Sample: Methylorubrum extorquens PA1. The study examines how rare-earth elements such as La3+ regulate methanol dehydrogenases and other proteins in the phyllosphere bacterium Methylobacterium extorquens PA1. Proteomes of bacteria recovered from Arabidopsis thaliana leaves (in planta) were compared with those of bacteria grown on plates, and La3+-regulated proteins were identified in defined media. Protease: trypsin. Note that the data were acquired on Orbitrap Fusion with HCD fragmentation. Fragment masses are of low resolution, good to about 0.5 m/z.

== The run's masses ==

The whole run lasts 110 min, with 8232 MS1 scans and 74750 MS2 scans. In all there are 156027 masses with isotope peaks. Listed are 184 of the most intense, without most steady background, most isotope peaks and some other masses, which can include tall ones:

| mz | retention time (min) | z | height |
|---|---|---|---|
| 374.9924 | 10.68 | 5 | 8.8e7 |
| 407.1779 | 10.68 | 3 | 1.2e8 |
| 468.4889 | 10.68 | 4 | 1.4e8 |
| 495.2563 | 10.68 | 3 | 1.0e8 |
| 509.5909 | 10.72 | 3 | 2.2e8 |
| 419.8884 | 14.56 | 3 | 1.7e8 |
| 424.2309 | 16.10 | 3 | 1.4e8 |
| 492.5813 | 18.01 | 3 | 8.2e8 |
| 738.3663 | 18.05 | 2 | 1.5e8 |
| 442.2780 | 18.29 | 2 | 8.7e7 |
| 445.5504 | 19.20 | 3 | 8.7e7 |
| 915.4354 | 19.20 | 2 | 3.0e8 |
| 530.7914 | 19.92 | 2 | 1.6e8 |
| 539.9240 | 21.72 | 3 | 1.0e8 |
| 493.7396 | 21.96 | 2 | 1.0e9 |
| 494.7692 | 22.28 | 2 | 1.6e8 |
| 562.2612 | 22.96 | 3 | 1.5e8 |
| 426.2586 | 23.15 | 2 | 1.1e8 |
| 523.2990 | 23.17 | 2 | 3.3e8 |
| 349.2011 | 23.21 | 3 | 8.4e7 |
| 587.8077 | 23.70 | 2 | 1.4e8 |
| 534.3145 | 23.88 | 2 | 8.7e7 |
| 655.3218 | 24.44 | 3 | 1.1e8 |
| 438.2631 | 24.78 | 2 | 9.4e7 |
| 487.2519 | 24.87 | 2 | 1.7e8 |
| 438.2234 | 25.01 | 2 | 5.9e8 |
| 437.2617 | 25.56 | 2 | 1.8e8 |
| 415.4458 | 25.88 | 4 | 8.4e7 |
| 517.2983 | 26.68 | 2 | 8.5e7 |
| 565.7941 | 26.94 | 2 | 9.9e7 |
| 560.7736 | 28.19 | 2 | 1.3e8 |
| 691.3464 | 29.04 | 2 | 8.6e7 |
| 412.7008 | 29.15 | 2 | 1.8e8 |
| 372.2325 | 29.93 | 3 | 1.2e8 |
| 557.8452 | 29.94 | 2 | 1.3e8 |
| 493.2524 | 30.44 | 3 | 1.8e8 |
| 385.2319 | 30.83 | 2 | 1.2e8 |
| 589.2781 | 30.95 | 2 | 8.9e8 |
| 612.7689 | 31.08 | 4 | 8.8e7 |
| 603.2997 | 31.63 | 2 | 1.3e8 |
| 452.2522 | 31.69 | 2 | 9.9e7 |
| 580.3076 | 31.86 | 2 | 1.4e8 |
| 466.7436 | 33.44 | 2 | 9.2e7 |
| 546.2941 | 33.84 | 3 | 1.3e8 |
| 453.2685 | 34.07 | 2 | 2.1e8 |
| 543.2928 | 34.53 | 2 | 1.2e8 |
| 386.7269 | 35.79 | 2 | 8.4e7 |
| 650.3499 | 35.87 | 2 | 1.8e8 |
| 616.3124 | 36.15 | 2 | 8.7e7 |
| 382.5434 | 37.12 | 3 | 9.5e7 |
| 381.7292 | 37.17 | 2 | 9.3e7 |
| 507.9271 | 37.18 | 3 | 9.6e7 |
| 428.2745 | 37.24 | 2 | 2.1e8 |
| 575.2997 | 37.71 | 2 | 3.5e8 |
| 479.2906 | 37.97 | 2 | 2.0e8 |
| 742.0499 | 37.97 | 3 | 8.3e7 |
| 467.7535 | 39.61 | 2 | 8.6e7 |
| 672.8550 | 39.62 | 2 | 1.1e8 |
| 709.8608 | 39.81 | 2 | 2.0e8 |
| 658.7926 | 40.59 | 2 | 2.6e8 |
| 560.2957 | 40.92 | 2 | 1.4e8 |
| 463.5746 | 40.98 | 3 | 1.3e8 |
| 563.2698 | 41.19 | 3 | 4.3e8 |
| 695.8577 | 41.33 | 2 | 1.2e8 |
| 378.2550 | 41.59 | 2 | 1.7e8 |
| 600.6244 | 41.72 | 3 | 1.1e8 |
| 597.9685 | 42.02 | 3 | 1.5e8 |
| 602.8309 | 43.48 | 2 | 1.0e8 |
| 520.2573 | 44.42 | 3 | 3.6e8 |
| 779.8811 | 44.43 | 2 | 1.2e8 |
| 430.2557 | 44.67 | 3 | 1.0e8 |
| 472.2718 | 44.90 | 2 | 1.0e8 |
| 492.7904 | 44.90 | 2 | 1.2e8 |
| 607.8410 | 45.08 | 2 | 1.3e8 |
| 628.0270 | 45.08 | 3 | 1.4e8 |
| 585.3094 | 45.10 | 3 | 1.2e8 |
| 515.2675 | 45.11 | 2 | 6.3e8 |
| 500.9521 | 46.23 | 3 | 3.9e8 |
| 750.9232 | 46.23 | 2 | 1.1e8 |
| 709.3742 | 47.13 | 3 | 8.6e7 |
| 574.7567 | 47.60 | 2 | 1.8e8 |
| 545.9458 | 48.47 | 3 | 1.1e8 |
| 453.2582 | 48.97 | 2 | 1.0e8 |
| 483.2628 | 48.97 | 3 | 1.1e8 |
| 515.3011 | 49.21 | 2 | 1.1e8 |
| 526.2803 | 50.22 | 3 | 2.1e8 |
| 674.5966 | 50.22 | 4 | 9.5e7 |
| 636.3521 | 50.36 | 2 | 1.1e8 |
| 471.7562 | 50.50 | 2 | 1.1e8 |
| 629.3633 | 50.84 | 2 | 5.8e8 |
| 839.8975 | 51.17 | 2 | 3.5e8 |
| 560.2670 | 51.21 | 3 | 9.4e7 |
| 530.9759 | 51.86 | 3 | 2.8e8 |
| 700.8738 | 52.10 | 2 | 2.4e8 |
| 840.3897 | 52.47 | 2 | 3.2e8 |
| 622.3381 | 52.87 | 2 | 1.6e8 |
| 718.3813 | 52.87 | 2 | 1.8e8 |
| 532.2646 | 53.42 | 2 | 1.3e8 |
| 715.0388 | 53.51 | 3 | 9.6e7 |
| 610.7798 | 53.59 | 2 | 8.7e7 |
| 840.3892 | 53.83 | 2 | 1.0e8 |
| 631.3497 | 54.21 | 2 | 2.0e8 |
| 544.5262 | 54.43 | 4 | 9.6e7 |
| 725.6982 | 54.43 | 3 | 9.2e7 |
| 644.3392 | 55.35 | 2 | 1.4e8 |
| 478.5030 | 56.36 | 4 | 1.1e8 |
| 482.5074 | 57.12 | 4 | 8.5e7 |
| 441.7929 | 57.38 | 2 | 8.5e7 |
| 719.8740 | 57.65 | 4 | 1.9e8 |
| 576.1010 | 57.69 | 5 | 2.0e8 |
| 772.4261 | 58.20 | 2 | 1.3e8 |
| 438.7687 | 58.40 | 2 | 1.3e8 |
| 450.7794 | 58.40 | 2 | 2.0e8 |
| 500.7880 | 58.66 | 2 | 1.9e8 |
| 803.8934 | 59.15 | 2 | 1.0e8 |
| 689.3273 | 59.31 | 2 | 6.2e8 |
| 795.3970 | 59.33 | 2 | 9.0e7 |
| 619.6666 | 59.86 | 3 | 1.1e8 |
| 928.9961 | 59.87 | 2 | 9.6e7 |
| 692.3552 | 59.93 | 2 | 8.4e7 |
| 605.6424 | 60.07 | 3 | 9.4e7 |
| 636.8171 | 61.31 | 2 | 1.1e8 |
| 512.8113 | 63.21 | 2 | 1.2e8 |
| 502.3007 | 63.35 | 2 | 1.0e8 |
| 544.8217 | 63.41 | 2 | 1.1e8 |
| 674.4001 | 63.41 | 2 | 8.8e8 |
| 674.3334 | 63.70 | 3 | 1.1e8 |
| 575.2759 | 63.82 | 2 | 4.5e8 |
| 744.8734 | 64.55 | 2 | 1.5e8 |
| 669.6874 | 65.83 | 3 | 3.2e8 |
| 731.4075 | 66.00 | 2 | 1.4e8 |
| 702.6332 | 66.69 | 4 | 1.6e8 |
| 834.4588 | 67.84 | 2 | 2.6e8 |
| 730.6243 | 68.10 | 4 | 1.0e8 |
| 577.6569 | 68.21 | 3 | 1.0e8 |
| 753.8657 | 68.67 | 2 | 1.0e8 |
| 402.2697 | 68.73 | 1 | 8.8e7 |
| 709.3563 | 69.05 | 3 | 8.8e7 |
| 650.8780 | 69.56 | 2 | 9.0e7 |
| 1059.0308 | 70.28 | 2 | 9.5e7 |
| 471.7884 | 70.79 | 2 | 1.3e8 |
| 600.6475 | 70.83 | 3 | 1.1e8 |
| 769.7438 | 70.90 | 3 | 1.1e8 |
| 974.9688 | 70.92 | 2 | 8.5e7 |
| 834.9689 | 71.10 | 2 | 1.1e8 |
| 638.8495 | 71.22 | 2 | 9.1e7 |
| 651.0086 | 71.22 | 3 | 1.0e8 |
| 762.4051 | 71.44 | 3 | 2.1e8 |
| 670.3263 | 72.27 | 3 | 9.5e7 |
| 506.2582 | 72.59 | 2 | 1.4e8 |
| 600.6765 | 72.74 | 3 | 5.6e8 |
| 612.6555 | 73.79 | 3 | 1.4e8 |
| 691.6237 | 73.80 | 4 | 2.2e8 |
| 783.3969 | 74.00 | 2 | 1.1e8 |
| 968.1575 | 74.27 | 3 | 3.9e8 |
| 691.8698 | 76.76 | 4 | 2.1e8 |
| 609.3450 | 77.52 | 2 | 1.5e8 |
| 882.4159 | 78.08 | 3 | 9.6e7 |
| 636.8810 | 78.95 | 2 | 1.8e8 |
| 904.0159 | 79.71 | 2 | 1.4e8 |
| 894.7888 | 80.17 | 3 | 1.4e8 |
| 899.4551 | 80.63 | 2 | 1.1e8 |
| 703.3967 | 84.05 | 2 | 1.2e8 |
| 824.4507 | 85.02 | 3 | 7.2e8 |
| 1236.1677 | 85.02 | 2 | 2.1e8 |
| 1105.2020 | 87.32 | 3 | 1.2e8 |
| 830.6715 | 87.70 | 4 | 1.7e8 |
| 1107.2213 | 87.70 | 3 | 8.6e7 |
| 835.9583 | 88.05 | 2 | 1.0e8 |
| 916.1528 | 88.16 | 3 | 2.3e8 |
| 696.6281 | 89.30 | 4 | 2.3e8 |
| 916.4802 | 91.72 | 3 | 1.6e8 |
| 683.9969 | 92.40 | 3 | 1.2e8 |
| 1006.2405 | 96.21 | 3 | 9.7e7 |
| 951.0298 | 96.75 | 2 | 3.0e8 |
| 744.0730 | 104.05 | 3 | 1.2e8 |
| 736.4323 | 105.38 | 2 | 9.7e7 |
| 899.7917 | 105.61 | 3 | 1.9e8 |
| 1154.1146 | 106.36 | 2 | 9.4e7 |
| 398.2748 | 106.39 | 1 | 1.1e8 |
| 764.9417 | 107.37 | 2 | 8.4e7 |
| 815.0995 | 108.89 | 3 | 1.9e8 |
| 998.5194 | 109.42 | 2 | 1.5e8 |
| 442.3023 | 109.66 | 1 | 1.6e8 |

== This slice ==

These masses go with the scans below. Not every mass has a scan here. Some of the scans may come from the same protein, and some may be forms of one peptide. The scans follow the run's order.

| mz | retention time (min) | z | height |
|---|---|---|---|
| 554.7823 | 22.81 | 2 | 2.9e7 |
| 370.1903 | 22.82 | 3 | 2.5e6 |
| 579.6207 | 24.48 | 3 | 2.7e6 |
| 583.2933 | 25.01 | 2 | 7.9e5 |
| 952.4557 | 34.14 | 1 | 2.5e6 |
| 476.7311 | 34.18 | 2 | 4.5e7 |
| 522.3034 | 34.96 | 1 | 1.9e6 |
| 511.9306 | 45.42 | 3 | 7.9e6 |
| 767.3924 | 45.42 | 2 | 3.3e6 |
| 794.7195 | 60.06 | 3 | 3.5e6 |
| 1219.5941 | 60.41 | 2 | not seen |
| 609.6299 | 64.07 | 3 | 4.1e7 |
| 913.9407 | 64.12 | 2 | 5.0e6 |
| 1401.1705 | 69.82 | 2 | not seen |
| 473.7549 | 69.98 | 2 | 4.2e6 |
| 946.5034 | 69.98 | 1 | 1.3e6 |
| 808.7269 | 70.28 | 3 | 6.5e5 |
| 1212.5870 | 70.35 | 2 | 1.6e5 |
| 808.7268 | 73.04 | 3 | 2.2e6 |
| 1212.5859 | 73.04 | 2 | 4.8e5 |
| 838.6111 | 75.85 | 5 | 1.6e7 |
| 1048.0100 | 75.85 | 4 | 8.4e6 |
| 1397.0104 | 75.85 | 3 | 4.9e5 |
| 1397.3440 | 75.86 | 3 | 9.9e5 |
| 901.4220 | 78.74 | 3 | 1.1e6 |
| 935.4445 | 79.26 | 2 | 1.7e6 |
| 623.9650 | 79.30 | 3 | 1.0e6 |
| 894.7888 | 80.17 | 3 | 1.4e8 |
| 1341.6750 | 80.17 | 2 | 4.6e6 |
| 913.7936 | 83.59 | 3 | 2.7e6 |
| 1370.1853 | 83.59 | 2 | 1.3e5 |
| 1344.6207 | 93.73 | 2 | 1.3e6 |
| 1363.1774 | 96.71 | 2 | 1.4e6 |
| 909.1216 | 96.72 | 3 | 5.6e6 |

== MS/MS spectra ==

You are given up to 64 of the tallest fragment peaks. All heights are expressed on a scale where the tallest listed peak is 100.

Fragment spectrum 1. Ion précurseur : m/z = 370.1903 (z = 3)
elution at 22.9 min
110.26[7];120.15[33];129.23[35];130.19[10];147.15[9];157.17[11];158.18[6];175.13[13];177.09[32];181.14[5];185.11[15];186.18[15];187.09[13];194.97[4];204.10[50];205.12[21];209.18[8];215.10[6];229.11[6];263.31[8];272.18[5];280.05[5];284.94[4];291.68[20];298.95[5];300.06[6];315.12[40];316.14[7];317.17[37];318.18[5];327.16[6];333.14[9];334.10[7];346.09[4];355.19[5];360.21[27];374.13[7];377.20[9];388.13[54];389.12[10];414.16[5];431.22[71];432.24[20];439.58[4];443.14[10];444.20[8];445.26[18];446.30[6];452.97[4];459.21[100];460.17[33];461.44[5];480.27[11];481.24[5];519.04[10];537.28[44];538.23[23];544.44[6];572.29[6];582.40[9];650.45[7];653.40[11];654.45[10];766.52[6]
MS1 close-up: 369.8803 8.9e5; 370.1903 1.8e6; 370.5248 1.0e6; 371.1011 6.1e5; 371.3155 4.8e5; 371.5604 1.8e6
Peaks accounted for:
120.15: immonium F
129.23: a1 or y1-H2O
147.15: y1
204.10: y2
315.12: b6^2
317.17: b2
333.14: y3
360.21: a3
388.13: b3
389.12: b3 13C
431.22: a4
459.21: b4
460.17: b4 13C
480.27: y4
537.28: y5
572.29: b5
650.45: y6
Proposed peptides:
1. RC(cam)AALGFEGK (99%)
From: CoA ester lyase (mclA, P71503, Methylorubrum extorquens)

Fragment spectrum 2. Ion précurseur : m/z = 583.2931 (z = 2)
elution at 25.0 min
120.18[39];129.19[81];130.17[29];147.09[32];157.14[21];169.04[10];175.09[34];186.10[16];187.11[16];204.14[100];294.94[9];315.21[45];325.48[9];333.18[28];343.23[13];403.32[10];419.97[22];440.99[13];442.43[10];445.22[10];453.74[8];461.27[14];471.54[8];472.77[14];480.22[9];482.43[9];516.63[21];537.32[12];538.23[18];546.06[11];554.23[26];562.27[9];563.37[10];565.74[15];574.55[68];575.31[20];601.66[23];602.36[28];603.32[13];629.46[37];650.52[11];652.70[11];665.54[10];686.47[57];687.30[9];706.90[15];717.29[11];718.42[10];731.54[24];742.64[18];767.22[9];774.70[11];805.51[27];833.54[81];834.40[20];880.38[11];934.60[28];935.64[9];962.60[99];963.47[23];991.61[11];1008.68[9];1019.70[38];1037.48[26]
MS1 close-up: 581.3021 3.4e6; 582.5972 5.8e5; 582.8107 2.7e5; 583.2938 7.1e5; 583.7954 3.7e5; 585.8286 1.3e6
Peaks accounted for: no ion series assigned
Proposed peptides: no peptide assigned

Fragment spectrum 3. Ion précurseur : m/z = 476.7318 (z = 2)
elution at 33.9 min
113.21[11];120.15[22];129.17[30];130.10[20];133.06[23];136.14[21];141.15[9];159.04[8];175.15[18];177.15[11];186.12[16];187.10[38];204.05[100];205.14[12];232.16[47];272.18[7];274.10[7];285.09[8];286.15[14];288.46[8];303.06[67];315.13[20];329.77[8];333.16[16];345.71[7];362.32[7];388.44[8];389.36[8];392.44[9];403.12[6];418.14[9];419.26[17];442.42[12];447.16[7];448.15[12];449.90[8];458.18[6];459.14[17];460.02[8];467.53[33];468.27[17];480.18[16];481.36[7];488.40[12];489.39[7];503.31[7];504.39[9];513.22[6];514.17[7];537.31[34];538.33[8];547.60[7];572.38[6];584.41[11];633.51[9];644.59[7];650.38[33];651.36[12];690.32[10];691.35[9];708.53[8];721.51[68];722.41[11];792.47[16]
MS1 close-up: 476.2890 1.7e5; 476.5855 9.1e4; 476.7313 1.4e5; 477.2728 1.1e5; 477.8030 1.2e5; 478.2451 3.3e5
Against scan 1, the neutral mass is about 156.10 Da lighter. Shared peaks include that scan's y3, y4, y5 and y6. Moved by the same mass: that scan's b3 to 232.16 (b2 here), b4 to 303.06 (b3 here).
Peaks accounted for:
120.15: immonium F
129.17: y1-H2O
133.06: a1
186.12: y2-H2O
204.05: y2 or a2
232.16: b2
285.09: b3-H2O
303.06: b3
315.13: y3-H2O
333.16: y3
467.53: p-H2O^2
480.18: y4
537.31: y5
538.33: y5 13C
650.38: y6
651.36: y6 13C
721.51: y7
722.41: y7 13C
792.47: y8
Proposed peptides:
1. C(cam)AALGFEGK (99%)
From: CoA ester lyase (mclA, P71503, Methylorubrum extorquens)

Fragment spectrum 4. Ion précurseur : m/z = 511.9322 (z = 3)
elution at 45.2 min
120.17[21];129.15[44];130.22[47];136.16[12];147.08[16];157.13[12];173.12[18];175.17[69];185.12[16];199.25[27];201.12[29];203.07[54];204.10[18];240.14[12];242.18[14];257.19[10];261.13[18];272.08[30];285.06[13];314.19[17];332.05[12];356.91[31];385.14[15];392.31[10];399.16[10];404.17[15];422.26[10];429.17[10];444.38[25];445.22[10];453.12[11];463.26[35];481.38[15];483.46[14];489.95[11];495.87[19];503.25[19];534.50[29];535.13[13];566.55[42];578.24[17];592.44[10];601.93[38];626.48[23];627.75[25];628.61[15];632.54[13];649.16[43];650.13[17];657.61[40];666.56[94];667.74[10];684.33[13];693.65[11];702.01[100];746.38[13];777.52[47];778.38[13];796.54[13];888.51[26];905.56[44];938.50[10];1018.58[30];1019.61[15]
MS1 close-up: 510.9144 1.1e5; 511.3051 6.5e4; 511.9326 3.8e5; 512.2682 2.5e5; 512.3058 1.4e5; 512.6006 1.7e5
Peaks accounted for:
129.15: y1-H2O
147.08: y1
175.17: a2
185.12: b2-H2O
203.07: b2
261.13: y3
314.19: b3-H2O
332.05: b3
385.14: b4-H2O
392.31: y4
453.12: y9^2
463.26: y5
566.55: y11^2
578.24: y6
601.93: y12^2
649.16: y7
650.13: y7 13C
666.56: y13^2
702.01: y14^2
777.52: y8
778.38: y8 13C
905.56: y9
1018.58: y10
1019.61: y10 13C
Proposed peptides:
1. MAEALIQKADAMGGK (99%)
From: CoA ester lyase (mclA, P71503, Methylorubrum extorquens)

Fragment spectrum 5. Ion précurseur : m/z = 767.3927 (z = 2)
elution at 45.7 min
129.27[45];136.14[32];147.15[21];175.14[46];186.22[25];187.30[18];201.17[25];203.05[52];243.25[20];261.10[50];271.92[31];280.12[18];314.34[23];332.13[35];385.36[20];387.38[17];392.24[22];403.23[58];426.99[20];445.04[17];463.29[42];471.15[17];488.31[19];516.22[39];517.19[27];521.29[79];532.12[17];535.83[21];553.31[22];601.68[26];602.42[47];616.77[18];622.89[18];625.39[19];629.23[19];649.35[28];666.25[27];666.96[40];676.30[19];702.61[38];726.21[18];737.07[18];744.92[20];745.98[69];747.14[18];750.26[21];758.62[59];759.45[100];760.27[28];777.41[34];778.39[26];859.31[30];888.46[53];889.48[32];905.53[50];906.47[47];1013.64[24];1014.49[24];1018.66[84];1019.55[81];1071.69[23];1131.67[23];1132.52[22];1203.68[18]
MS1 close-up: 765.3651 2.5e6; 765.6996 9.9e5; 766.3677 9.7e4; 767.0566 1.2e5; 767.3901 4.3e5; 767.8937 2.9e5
Same neutral mass as scan 4, in a different charge state and at about the same time. Shared peaks include scan 4's y1, y3, y4, y5, y7, y8, y9 and y10.
Peaks accounted for:
147.15: y1
175.14: a2
186.22: y2-H2O
203.05: b2
243.25: y3-H2O
261.10: y3
332.13: b3
392.24: y4
403.23: b4
463.29: y5
488.31: a5
516.22: b5
629.23: b6
649.35: y7
758.62: p-H2O^2
777.41: y8
905.53: y9
1018.66: y10
1071.69: b10
1131.67: y11
Proposed peptides:
1. MAEALIQKADAMGGK (99%)
From: CoA ester lyase (mclA, P71503, Methylorubrum extorquens)

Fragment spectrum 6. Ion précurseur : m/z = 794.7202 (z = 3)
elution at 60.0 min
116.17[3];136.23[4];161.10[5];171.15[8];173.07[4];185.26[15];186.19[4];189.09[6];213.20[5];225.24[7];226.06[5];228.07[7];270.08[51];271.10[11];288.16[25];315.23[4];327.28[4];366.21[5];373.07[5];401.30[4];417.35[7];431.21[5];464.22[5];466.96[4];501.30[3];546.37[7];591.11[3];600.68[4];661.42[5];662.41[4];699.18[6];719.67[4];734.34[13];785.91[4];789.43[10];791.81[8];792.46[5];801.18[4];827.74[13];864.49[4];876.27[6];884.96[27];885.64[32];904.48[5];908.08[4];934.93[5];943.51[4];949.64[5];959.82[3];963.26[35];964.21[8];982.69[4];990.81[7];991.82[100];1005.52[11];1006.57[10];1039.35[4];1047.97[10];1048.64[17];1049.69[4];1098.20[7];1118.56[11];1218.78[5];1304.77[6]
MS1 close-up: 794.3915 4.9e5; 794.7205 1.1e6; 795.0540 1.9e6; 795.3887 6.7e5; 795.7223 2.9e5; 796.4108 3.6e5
Peaks accounted for:
161.10: a2
171.15: b2-H2O
189.09: b2
270.08: b3-H2O
288.16: b3
401.30: b4
417.35: y4
546.37: y5
661.42: y6
734.34: y13^2
789.43: y7
791.81: y14^2
827.74: y15^2
884.96: y16^2
904.48: y8
963.26: y18^2
991.82: y19^2
1005.52: y9
1047.97: y20^2 or b21^2
1118.56: y10
1304.77: y12
Proposed peptides:
1. STVIGGVN(deam)ADYSVLTDKDEAGNR (95%)
From: CoA ester lyase (mclA, P71503, Methylorubrum extorquens)

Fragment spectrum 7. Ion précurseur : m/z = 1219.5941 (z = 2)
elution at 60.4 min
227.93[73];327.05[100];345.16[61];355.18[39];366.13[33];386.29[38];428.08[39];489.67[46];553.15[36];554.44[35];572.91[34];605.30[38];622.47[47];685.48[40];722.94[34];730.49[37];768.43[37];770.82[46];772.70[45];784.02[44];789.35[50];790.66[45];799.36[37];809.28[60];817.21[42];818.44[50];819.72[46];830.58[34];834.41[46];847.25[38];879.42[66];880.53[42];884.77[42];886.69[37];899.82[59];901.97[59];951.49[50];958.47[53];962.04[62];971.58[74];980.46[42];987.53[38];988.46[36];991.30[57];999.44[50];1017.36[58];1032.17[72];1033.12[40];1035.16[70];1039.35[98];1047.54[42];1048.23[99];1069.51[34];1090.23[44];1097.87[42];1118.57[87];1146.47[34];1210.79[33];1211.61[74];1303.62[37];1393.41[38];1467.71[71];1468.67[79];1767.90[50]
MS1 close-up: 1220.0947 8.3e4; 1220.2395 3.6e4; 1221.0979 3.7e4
Peaks accounted for: no ion series assigned
Proposed peptides: no reliable match

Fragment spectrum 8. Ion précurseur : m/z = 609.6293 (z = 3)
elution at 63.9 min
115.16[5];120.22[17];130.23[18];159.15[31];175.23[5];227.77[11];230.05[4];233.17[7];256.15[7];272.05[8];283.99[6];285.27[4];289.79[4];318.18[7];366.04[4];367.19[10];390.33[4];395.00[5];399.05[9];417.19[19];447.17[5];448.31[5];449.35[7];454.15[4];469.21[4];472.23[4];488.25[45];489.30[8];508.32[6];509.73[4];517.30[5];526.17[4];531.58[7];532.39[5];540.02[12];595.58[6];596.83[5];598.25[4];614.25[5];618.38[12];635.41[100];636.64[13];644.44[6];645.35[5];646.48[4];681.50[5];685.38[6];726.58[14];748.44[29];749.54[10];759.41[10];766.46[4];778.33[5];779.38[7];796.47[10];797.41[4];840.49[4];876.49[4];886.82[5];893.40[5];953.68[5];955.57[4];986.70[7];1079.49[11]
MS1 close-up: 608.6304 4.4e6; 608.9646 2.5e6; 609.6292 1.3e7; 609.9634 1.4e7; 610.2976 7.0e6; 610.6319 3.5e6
Peaks accounted for:
120.22: immonium F
159.15: immonium W
175.23: y1
230.05: b2
318.18: y5^2
367.19: b3
417.19: y3
447.17: b7^2
488.25: y4
489.30: y4 13C
540.02: b8^2
618.38: y5-NH3
635.41: y5
748.44: y6
749.54: y6 13C
778.33: b6-H2O
779.38: b6-NH3
796.47: b6
797.41: b6 13C
893.40: b7
1079.49: b8
Proposed peptides:
1. QTHWQDPWLFAQNR (99%)
From: CoA ester lyase (mclA, P71503, Methylorubrum extorquens)

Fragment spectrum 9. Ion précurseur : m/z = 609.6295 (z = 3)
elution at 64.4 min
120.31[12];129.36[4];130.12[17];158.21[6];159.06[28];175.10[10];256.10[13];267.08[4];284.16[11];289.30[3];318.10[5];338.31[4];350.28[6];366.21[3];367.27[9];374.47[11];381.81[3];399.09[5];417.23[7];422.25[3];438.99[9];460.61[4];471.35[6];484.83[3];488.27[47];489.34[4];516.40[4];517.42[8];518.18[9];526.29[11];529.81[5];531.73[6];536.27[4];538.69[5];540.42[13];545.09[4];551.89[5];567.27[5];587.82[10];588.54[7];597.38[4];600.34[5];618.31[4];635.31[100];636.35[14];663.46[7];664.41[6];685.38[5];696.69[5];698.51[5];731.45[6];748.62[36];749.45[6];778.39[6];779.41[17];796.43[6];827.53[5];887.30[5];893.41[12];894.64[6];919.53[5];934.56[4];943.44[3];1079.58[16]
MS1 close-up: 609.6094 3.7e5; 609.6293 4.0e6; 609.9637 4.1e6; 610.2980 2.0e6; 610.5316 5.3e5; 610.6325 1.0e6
The same precursor as scan 8 and at about the same time. Recurring here: that scan's b7, b8, b8^2, y1, y3, y4, y5 and y6.
Peaks accounted for:
159.06: immonium W
175.10: y1
289.30: y2
367.27: b3
417.23: y3
488.27: y4
489.34: y4 13C
516.40: y8^2
536.27: b4-NH3
540.42: b8^2
587.82: b9-H2O^2
618.31: y5-NH3
635.31: y5
636.35: y5 13C
748.62: y6
749.45: y6 13C
778.39: b6-H2O
779.41: b6-NH3
796.43: b6
893.41: b7
934.56: y7
1079.58: b8
Proposed peptides:
1. QTHWQDPWLFAQNR (99%)
From: CoA ester lyase (mclA, P71503, Methylorubrum extorquens)

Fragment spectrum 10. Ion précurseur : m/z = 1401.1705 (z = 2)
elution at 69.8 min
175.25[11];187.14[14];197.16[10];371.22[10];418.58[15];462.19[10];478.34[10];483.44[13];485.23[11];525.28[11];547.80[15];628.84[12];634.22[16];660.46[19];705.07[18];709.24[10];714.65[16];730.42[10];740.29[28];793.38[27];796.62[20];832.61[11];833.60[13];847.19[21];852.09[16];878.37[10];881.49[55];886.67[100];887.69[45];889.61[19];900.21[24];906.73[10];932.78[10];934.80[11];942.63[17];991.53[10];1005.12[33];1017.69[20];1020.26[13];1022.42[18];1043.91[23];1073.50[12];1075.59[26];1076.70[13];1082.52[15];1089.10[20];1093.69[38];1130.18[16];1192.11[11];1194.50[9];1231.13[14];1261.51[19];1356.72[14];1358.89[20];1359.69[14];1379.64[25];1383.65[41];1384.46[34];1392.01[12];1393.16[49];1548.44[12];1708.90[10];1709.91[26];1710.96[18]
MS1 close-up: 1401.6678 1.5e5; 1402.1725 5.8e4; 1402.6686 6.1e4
Peaks accounted for:
175.25: y1
881.49: y8
886.67: b8
887.69: b8 13C
1075.59: y10-H2O
1076.70: y10-H2O 13C
1093.69: y10
1708.90: b16
Proposed peptides:
1. AYGLRPIDGPFGDFSDPDGYTSAARR (60%)
From: CoA ester lyase (mclA, P71503, Methylorubrum extorquens), if the peptide is right

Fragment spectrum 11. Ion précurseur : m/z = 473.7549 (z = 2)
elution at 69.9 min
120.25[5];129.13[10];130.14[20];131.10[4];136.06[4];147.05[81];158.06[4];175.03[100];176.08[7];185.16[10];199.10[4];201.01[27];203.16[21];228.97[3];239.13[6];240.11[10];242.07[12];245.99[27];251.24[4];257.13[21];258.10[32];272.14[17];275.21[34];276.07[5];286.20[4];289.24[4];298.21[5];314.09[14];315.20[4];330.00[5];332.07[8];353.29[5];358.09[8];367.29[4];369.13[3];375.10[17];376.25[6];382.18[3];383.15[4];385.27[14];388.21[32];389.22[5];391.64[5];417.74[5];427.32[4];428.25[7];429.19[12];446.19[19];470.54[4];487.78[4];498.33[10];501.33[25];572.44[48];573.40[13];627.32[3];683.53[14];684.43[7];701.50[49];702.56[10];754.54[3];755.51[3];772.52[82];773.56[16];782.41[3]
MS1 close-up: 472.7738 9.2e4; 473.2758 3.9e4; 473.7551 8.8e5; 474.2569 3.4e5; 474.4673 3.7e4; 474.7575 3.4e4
Peaks accounted for:
129.13: y1-H2O
130.14: y1-NH3
147.05: y1 or a1
175.03: b1
245.99: b2
251.24: y4^2
257.13: y2-H2O
258.10: y2-NH3
275.21: y2
358.09: b3-NH3
375.10: b3
376.25: b3 13C
388.21: y3
389.22: y3 13C
446.19: b4
501.33: y4
572.44: y5
573.40: y5 13C
701.50: y6
702.56: y6 13C
772.52: y7
773.56: y7 13C
782.41: b7-H2O
Proposed peptides:
1. (carb)-MAEALIQK (85%)
From: CoA ester lyase (mclA, P71503, Methylorubrum extorquens)

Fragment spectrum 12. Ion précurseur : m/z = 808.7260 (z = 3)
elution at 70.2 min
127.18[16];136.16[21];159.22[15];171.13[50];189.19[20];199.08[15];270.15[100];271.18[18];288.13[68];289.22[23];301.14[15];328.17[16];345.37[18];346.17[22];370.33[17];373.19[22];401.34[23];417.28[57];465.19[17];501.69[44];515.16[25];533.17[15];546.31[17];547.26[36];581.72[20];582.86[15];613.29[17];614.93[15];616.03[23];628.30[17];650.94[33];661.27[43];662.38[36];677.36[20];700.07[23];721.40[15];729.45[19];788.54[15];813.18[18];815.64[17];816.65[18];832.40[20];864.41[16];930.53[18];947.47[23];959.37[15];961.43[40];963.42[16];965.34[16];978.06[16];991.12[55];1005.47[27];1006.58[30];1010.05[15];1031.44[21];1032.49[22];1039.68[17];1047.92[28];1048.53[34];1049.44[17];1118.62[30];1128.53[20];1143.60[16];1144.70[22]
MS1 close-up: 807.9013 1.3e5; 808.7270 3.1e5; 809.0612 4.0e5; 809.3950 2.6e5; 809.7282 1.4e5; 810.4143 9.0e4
Against scan 6, this peptide measures about 42.02 Da heavier. Shared peaks include scan 6's b2, b3, b4, y4, y5 and y6.
Peaks accounted for:
136.16: immonium Y
171.13: b2-H2O
189.19: b2
270.15: b3-H2O
288.13: b3
328.17: y3-H2O
346.17: y3
401.34: b4
417.28: y4
515.16: b6
546.31: y5
661.27: y6
832.40: y7
947.47: y8
1048.53: y9
1049.44: y9 13C
1118.62: y21^2
1143.60: y10-H2O
Proposed peptides:
1. STVIGGVNADYSVLTDK(carb)DEAGNR (90%)
From: CoA ester lyase (mclA, P71503, Methylorubrum extorquens)

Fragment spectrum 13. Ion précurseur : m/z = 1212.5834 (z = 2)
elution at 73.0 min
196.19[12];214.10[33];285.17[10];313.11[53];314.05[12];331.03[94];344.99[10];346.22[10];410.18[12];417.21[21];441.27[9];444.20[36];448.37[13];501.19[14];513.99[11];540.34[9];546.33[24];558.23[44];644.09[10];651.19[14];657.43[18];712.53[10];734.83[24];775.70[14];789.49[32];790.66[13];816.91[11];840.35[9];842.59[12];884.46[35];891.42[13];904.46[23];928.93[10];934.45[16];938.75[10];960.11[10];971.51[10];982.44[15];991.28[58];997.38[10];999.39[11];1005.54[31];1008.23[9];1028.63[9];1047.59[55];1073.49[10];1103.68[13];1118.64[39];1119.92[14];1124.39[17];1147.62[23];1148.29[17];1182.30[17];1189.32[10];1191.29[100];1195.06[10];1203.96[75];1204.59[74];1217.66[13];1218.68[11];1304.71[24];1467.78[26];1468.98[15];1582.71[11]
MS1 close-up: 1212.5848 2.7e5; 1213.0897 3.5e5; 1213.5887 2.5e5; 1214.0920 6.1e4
The same neutral mass as scan 12, in a different charge state, but 3 min later. A modification may sit on another residue here, which would move the fragments between the two sites. Recurring here: scan 12's y3, y4 and y5.
Peaks accounted for:
214.10: b2-H2O
331.03: b3
346.22: y3
417.21: y4
444.20: b4
501.19: b5
540.34: b6-H2O
546.33: y5
558.23: b6
657.43: b7
789.49: y7
790.66: y7 13C
842.59: b9
884.46: y16^2
904.46: y8
991.28: y19^2
1005.54: y9
1047.59: y20^2
1118.64: y10
1147.62: y22^2
1203.96: p-H2O^2
1217.66: y11
1218.68: y11 13C
1304.71: y12
1467.78: y13
1582.71: y14
Proposed peptides:
1. (carb)-STVIGGVNADYSVLTDKDEAGNR (90%)
From: CoA ester lyase (mclA, P71503, Methylorubrum extorquens)

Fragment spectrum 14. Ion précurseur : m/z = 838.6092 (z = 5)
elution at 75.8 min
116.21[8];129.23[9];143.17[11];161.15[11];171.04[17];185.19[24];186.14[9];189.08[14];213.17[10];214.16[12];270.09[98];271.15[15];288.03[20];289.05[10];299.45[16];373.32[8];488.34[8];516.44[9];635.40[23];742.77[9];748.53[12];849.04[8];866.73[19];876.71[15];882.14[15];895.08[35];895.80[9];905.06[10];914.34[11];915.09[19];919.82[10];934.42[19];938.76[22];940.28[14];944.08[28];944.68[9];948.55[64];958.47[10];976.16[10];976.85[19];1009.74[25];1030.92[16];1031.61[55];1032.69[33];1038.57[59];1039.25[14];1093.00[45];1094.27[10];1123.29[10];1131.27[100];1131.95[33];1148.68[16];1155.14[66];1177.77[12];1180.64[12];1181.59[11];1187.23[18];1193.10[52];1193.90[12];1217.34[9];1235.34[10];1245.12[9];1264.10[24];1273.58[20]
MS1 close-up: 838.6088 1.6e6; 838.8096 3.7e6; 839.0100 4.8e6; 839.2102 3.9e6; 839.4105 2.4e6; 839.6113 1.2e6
Against scan 9, this peptide measures about 2362.14 Da heavier. Shared peaks include that scan's y4, y5, y6, y7 and y8^2.
Peaks accounted for:
161.15: a2
171.04: b2-H2O
189.08: b2
270.09: b3-H2O
288.03: b3
373.32: a4
488.34: y4
516.44: y8^2
635.40: y5
742.77: y18^3
748.53: y6
866.73: y21^3
914.34: b10 or y14^2
934.42: y7
938.76: y23^3
1031.61: y8
1032.69: y8 13C
1093.00: y27^3
1131.27: y28^3
1177.77: y19^2
1235.34: y20^2
Proposed peptides:
1. STVIGGVNADYSVLTDKDEAGNRQTHWQDPWLFAQNR (99%)
From: CoA ester lyase (mclA, P71503, Methylorubrum extorquens)

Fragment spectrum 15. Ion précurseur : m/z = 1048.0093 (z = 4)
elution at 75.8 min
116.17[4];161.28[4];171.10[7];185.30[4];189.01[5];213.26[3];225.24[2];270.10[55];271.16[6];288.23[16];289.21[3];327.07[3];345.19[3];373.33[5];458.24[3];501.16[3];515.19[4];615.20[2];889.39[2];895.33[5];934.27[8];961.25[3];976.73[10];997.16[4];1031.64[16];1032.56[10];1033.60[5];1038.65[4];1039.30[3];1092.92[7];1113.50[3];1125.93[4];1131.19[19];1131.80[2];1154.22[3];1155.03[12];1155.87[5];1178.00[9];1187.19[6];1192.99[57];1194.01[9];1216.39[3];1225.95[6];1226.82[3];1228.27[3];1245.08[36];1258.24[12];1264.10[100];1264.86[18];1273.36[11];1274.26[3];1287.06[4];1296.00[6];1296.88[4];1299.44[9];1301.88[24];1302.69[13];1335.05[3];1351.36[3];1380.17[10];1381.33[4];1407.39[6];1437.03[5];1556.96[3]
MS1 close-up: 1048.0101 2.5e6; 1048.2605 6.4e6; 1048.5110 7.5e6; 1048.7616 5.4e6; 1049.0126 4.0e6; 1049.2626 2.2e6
Same neutral mass as scan 14, at another charge and at about the same time. Shared peaks include that scan's b2, b3, y8, y19^2 and y28^3.
Peaks accounted for:
161.28: a2
171.10: b2-H2O
189.01: b2
270.10: b3-H2O
288.23: b3
373.33: a4
458.24: b5
515.19: b6
1031.64: y8
1032.56: y8 13C
1131.19: y28^3
1155.03: y29^3
1178.00: y19^2
1192.99: y30^3
1245.08: y32^3
1264.10: y33^3
1299.44: y21^2
1407.39: y23^2
1556.96: y26^2
Proposed peptides:
1. STVIGGVNADYSVLTDKDEAGNRQTHWQDPWLFAQNR (98%)
From: CoA ester lyase (mclA, P71503, Methylorubrum extorquens)

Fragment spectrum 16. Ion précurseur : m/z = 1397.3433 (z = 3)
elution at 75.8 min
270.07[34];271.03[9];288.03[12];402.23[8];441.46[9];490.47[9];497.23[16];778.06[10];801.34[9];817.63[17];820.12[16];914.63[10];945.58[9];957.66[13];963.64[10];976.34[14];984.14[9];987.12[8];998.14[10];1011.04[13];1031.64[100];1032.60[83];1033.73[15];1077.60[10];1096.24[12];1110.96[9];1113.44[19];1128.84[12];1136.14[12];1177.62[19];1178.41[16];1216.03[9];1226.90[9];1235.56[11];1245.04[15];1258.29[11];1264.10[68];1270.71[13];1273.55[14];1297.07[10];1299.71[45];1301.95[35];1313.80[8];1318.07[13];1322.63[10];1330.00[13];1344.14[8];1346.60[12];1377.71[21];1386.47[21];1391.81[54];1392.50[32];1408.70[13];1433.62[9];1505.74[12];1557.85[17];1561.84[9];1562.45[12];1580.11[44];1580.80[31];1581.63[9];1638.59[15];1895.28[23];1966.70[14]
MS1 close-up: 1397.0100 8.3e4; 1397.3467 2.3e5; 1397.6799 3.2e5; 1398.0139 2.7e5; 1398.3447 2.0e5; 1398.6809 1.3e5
Peaks accounted for:
270.07: b3-H2O
288.03: b3
497.23: b6-H2O
914.63: y14^2 or b10
1077.60: b11
1113.44: y18^2
1235.56: y20^2 or a13
1245.04: y32^3
1264.10: y33^3
1297.07: b25^2
1299.71: y21^2
1301.95: y34^3
1580.11: b29^2
1580.80: y12-H2O
1581.63: y12-H2O 13C
1638.59: y27^2
1895.28: y33^2
Proposed peptides:
1. STVIGGVNADYSVLTDKDEAGNRQTHWQDPWLFAQN(deam)R (25%)
2. STVIGGVNADYSVLTDKDEAGN(deam)RQTHWQDPWLFAQNR (25%)
3. STVIGGVNADYSVLTDKDEAGNRQ(deam)THWQDPWLFAQNR (10%)
4. STVIGGVNADYSVLTDKDEAGNRQTHWQ(deam)DPWLFAQNR (10%)
From: CoA ester lyase (mclA, P71503, Methylorubrum extorquens), if the peptide is right

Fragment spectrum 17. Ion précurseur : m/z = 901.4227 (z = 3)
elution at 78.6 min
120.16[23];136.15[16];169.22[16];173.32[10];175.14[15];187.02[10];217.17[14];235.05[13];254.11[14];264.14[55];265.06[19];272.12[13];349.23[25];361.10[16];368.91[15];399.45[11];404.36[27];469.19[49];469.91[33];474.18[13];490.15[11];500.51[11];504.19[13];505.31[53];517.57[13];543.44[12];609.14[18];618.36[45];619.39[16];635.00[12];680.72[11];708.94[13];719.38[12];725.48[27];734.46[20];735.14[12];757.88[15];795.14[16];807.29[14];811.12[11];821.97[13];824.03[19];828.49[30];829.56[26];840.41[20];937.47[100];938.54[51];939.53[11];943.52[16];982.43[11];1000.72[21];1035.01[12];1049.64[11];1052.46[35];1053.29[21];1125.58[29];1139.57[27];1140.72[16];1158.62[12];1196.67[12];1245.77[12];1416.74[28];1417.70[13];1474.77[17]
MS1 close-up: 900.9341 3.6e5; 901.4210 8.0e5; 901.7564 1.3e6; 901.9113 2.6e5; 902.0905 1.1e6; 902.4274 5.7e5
Peaks accounted for:
120.16: immonium F
136.15: immonium Y
175.14: y1
264.14: a2
349.23: b3
404.36: y4
469.19: y9^2
505.31: y5
618.36: b5
619.39: b5 13C
635.00: y12-H2O^2
708.94: b13^2
725.48: y7
828.49: b7
840.41: y8
937.47: y9
938.54: y9 13C
943.52: b8
1052.46: y10
1053.29: y10 13C
1139.57: y11
1140.72: y11 13C
1416.74: b13
1417.70: b13 13C
Proposed peptides:
1. (cam)-AYGLRPIDGPFGDFSDPDGYTSAAR (65%)
From: CoA ester lyase (mclA, P71503, Methylorubrum extorquens), if the peptide is right

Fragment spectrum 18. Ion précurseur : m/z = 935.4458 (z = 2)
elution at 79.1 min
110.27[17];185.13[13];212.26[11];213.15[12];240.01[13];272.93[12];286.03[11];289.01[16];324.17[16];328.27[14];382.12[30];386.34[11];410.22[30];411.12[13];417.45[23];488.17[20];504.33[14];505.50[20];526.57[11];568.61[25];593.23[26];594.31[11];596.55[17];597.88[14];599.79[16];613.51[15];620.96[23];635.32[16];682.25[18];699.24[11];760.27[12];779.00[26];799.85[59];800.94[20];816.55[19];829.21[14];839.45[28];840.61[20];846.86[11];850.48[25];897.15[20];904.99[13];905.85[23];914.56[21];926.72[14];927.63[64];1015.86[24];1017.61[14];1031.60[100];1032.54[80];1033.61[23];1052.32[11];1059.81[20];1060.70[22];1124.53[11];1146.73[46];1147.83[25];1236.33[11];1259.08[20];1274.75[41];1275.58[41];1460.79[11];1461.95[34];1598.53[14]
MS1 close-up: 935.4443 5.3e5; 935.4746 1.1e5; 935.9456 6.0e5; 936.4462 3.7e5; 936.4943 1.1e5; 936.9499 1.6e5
Compared with scan 9, this peptide measures about 43.01 Da heavier. Recurring here: scan 9's y2, y3, y4 and y5. Shifted by that mass: scan 9's b3 to 410.22, b6 to 839.45.
Peaks accounted for:
110.27: immonium H
289.01: y2
382.12: a3
410.22: b3
417.45: y3
488.17: y4
596.55: b4
635.32: y5
799.85: y12^2
839.45: b6
926.72: p-H2O^2
1031.60: y8
1032.54: y8 13C
1146.73: y9
1147.83: y9 13C
1274.75: y10
1460.79: y11
Proposed peptides:
1. (carb)-QTHWQDPWLFAQNR (70%)
From: CoA ester lyase (mclA, P71503, Methylorubrum extorquens), if the peptide is right

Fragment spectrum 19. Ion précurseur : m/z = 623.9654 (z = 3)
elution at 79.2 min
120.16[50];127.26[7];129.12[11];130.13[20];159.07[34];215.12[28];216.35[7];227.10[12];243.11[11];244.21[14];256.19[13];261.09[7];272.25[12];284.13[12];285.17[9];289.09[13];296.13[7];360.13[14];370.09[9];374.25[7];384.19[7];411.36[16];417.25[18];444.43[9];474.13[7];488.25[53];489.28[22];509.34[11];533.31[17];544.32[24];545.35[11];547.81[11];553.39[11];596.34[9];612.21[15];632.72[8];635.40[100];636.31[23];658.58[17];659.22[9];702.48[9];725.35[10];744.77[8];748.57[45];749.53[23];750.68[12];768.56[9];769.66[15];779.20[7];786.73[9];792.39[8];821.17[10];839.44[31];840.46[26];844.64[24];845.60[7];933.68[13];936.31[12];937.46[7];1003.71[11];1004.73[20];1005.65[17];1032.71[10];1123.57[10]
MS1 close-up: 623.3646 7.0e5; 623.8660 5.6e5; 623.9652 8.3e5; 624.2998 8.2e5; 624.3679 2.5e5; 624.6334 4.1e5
Relative to scan 9, this peptide measures about 43.01 Da heavier. Shared peaks include scan 9's y2, y3, y4, y5 and y6. Moved by the same mass: scan 9's b6 to 839.44, b7 to 936.31.
Peaks accounted for:
120.16: immonium F
159.07: immonium W
256.19: b2-NH3
272.25: y2-NH3
289.09: y2
417.25: y3
488.25: y4
489.28: y4 13C
596.34: b4
635.40: y5
636.31: y5 13C
748.57: y6
749.53: y6 13C
839.44: b6
936.31: b7
937.46: b7 13C
Proposed peptides:
1. (carb)-QTHWQDPWLFAQNR (70%)
From: CoA ester lyase (mclA, P71503, Methylorubrum extorquens), if the peptide is right

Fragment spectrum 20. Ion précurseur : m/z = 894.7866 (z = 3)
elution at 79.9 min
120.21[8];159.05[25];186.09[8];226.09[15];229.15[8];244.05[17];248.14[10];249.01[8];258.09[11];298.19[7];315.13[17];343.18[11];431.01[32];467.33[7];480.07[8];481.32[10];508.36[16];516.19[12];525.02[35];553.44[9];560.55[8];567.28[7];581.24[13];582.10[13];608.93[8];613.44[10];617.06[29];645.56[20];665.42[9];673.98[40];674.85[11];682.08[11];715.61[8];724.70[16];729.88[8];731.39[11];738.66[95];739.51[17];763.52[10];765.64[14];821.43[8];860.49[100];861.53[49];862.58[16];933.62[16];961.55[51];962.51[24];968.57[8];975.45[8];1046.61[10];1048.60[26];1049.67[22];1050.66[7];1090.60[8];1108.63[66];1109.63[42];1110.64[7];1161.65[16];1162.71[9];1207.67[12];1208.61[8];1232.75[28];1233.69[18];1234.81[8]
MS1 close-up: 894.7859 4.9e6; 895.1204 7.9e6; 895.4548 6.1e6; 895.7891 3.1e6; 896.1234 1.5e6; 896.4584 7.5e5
Peaks accounted for:
120.21: immonium F
248.14: y2
258.09: b2
343.18: a3
431.01: y8^2
467.33: b8^2
481.32: y9^2
508.36: b4
525.02: b9^2
617.06: b11^2
673.98: b12^2
738.66: b13^2
763.52: y7
860.49: y8
933.62: b8
961.55: y9
962.51: y9 13C
1048.60: b9
1090.60: y10-H2O
1108.63: y10
1109.63: y10 13C
1161.65: b10
1162.71: b10 13C
1207.67: y11
1208.61: y11 13C
1232.75: b11
1233.69: b11 13C
Proposed peptides:
1. WAIHPSQIDLANEVFTPSEAEVTK (99%)
From: CoA ester lyase (mclA, P71503, Methylorubrum extorquens)

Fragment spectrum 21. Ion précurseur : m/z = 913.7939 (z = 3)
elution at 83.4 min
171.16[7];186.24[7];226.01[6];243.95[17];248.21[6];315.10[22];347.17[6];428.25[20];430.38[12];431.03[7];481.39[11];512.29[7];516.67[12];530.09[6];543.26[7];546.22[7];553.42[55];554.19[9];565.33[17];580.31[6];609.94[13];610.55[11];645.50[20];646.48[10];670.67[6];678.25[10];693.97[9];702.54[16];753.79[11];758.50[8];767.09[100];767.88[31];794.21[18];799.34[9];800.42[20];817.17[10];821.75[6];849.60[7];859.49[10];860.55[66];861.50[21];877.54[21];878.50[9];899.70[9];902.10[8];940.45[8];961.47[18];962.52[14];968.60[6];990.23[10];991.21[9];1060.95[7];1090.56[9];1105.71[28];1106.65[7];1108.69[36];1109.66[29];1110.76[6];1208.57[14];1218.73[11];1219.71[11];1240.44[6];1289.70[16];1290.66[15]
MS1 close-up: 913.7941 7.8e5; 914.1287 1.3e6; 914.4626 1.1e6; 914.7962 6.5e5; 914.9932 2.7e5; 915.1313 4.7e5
Against scan 20, the neutral mass is about 57.02 Da heavier. Shared peaks include that scan's y2, y8, y8^2, y9, y9^2 and y10. Moved by the same mass, divided by the ion's charge: that scan's b2 to 315.10, b4 to 565.33, b9 to 1105.71, b9^2 to 553.42, b10 to 1218.73.
Peaks accounted for:
243.95: b1
248.21: y2
315.10: b2
347.17: y3
428.25: b3
431.03: y8^2
481.39: y9^2
553.42: b9^2
565.33: b4
609.94: b10^2
645.50: b11^2
702.54: b12^2
767.09: b13^2
859.49: b7-H2O
860.55: y8
861.50: y8 13C
877.54: b7
878.50: b7 13C
940.45: b16^2
961.47: y9
1090.56: y10-H2O
1105.71: b9
1106.65: b9 13C
1108.69: y10
1109.66: y10 13C
1218.73: b10
1289.70: b11
1290.66: b11 13C
Proposed peptides:
1. (cam)-WAIHPSQIDLANEVFTPSEAEVTK (90%)
From: CoA ester lyase (mclA, P71503, Methylorubrum extorquens)

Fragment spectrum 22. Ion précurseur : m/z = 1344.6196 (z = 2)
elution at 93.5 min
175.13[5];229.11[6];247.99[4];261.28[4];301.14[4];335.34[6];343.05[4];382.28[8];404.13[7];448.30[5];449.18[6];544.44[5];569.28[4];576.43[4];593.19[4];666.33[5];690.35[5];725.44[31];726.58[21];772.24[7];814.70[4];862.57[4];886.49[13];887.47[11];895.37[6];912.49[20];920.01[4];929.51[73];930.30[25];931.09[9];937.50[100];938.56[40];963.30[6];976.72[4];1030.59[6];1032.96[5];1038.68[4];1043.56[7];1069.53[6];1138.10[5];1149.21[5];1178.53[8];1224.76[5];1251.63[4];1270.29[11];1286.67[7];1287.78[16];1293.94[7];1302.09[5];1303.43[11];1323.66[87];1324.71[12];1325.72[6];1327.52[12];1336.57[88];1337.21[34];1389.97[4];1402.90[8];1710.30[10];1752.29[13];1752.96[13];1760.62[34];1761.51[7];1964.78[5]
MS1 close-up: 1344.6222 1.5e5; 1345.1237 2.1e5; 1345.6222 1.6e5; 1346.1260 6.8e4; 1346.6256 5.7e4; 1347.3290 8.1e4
Peaks accounted for:
175.13: y1
229.11: y2-NH3
335.34: b3
404.13: y4
448.30: b4
576.43: a5
725.44: y7
814.70: b7
912.49: b8-NH3
929.51: b8
937.50: y9
938.56: y9 13C
1286.67: y12
1287.78: b12
1336.57: p-NH3^2
1402.90: b13
Proposed peptides:
1. (carb)-AYGLRPIDGPFGDFSDPDGYTSAAR (30%)
From: CoA ester lyase (mclA, P71503, Methylorubrum extorquens), if the peptide is right

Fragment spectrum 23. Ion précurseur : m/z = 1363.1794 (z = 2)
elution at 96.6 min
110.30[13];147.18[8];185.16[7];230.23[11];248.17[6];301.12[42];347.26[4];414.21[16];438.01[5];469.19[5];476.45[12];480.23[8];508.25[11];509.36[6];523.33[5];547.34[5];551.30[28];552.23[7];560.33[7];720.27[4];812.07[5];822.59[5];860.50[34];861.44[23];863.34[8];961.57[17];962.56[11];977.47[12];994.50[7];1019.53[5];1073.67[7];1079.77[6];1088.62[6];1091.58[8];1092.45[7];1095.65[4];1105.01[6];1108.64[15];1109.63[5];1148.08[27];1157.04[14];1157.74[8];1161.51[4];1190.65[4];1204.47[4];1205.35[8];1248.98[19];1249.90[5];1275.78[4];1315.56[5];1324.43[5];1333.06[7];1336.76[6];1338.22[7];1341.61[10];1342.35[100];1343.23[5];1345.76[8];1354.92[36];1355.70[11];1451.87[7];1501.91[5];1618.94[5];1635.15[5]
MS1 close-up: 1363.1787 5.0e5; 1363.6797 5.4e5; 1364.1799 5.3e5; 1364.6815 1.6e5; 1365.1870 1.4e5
Compared with scan 21, this peptide measures about 14.02 Da lighter. Shared peaks include that scan's y2, y3, y8, y9 and y10. Moved by the same mass: that scan's b2 to 301.12, b3 to 414.21, b4 to 551.30, b7 to 863.34, b11 to 1275.78.
Peaks accounted for:
110.30: immonium H
147.18: y1
230.23: b1 or y2-H2O
248.17: y2
301.12: b2
347.26: y3
414.21: b3
476.45: y4
523.33: a4
547.34: y5
551.30: b4
552.23: b4 13C
860.50: y8
861.44: y8 13C
863.34: b7
961.57: y9
962.56: y9 13C
1073.67: b9-H2O
1108.64: y10
1109.63: y10 13C
1157.04: y21^2
1190.65: y11-NH3
1248.98: y23^2
1275.78: b11
1336.76: y12
1501.91: b13-NH3
Proposed peptides:
1. (carb)-WAIHPSQIDLANEVFTPSEAEVTK (90%)
From: CoA ester lyase (mclA, P71503, Methylorubrum extorquens)

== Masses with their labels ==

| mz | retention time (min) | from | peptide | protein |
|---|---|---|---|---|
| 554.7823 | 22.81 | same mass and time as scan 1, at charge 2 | RC(cam)AALGFEGK | mclA |
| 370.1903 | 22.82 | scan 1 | RC(cam)AALGFEGK | mclA |
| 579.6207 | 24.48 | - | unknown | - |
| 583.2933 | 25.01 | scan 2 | unknown | - |
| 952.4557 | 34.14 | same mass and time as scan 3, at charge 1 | C(cam)AALGFEGK | mclA |
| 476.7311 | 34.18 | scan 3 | C(cam)AALGFEGK | mclA |
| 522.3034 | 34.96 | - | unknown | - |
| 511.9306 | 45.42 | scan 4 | MAEALIQKADAMGGK | mclA |
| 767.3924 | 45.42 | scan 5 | MAEALIQKADAMGGK | mclA |
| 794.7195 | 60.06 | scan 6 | STVIGGVN(deam)ADYSVLTDKDEAGNR | mclA |
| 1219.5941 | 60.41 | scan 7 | unknown | - |
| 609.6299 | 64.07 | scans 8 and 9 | QTHWQDPWLFAQNR | mclA |
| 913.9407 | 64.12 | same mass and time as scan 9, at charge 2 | QTHWQDPWLFAQNR | mclA |
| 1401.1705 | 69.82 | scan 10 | AYGLRPIDGPFGDFSDPDGYTSAARR (uncertain) | mclA, if the peptide is right |
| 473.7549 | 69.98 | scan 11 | (carb)-MAEALIQK | mclA |
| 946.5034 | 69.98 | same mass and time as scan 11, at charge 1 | (carb)-MAEALIQK | mclA |
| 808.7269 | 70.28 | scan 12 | STVIGGVNADYSVLTDK(carb)DEAGNR | mclA |
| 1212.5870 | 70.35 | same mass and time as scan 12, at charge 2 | STVIGGVNADYSVLTDK(carb)DEAGNR | mclA |
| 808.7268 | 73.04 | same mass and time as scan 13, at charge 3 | (carb)-STVIGGVNADYSVLTDKDEAGNR | mclA |
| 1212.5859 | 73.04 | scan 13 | (carb)-STVIGGVNADYSVLTDKDEAGNR | mclA |
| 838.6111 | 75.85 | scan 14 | STVIGGVNADYSVLTDKDEAGNRQTHWQDPWLFAQNR | mclA |
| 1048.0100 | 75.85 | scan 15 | STVIGGVNADYSVLTDKDEAGNRQTHWQDPWLFAQNR | mclA |
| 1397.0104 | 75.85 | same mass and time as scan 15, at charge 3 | STVIGGVNADYSVLTDKDEAGNRQTHWQDPWLFAQNR | mclA |
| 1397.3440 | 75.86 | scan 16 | STVIGGVNADYSVLTDKDEAGNRQTHWQDPWLFAQN(deam)R (only a guess) | mclA, if the peptide is right |
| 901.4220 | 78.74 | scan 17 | (cam)-AYGLRPIDGPFGDFSDPDGYTSAAR (uncertain) | mclA, if the peptide is right |
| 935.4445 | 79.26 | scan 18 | (carb)-QTHWQDPWLFAQNR (uncertain) | mclA, if the peptide is right |
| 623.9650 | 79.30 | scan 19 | (carb)-QTHWQDPWLFAQNR (uncertain) | mclA, if the peptide is right |
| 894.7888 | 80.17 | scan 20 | WAIHPSQIDLANEVFTPSEAEVTK | mclA |
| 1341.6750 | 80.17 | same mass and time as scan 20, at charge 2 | WAIHPSQIDLANEVFTPSEAEVTK | mclA |
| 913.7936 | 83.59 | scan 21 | (cam)-WAIHPSQIDLANEVFTPSEAEVTK | mclA |
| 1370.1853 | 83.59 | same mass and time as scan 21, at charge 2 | (cam)-WAIHPSQIDLANEVFTPSEAEVTK | mclA |
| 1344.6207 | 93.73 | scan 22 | (carb)-AYGLRPIDGPFGDFSDPDGYTSAAR (only a guess) | mclA, if the peptide is right |
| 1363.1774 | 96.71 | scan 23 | (carb)-WAIHPSQIDLANEVFTPSEAEVTK | mclA |
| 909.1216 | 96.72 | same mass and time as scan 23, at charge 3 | (carb)-WAIHPSQIDLANEVFTPSEAEVTK | mclA |

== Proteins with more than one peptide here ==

- Scans 1, 3, 4, 5, 6, 8, 9, 11, 12, 13, 14, 15, 20, 21 and 23: 8 peptides of CoA ester lyase (mclA, P71503, Methylorubrum extorquens). These scans cover residues 176-212, 244-277 and 310-324 of its 324 residues. Scans 10, 16, 17, 18, 19 and 22 may belong here too.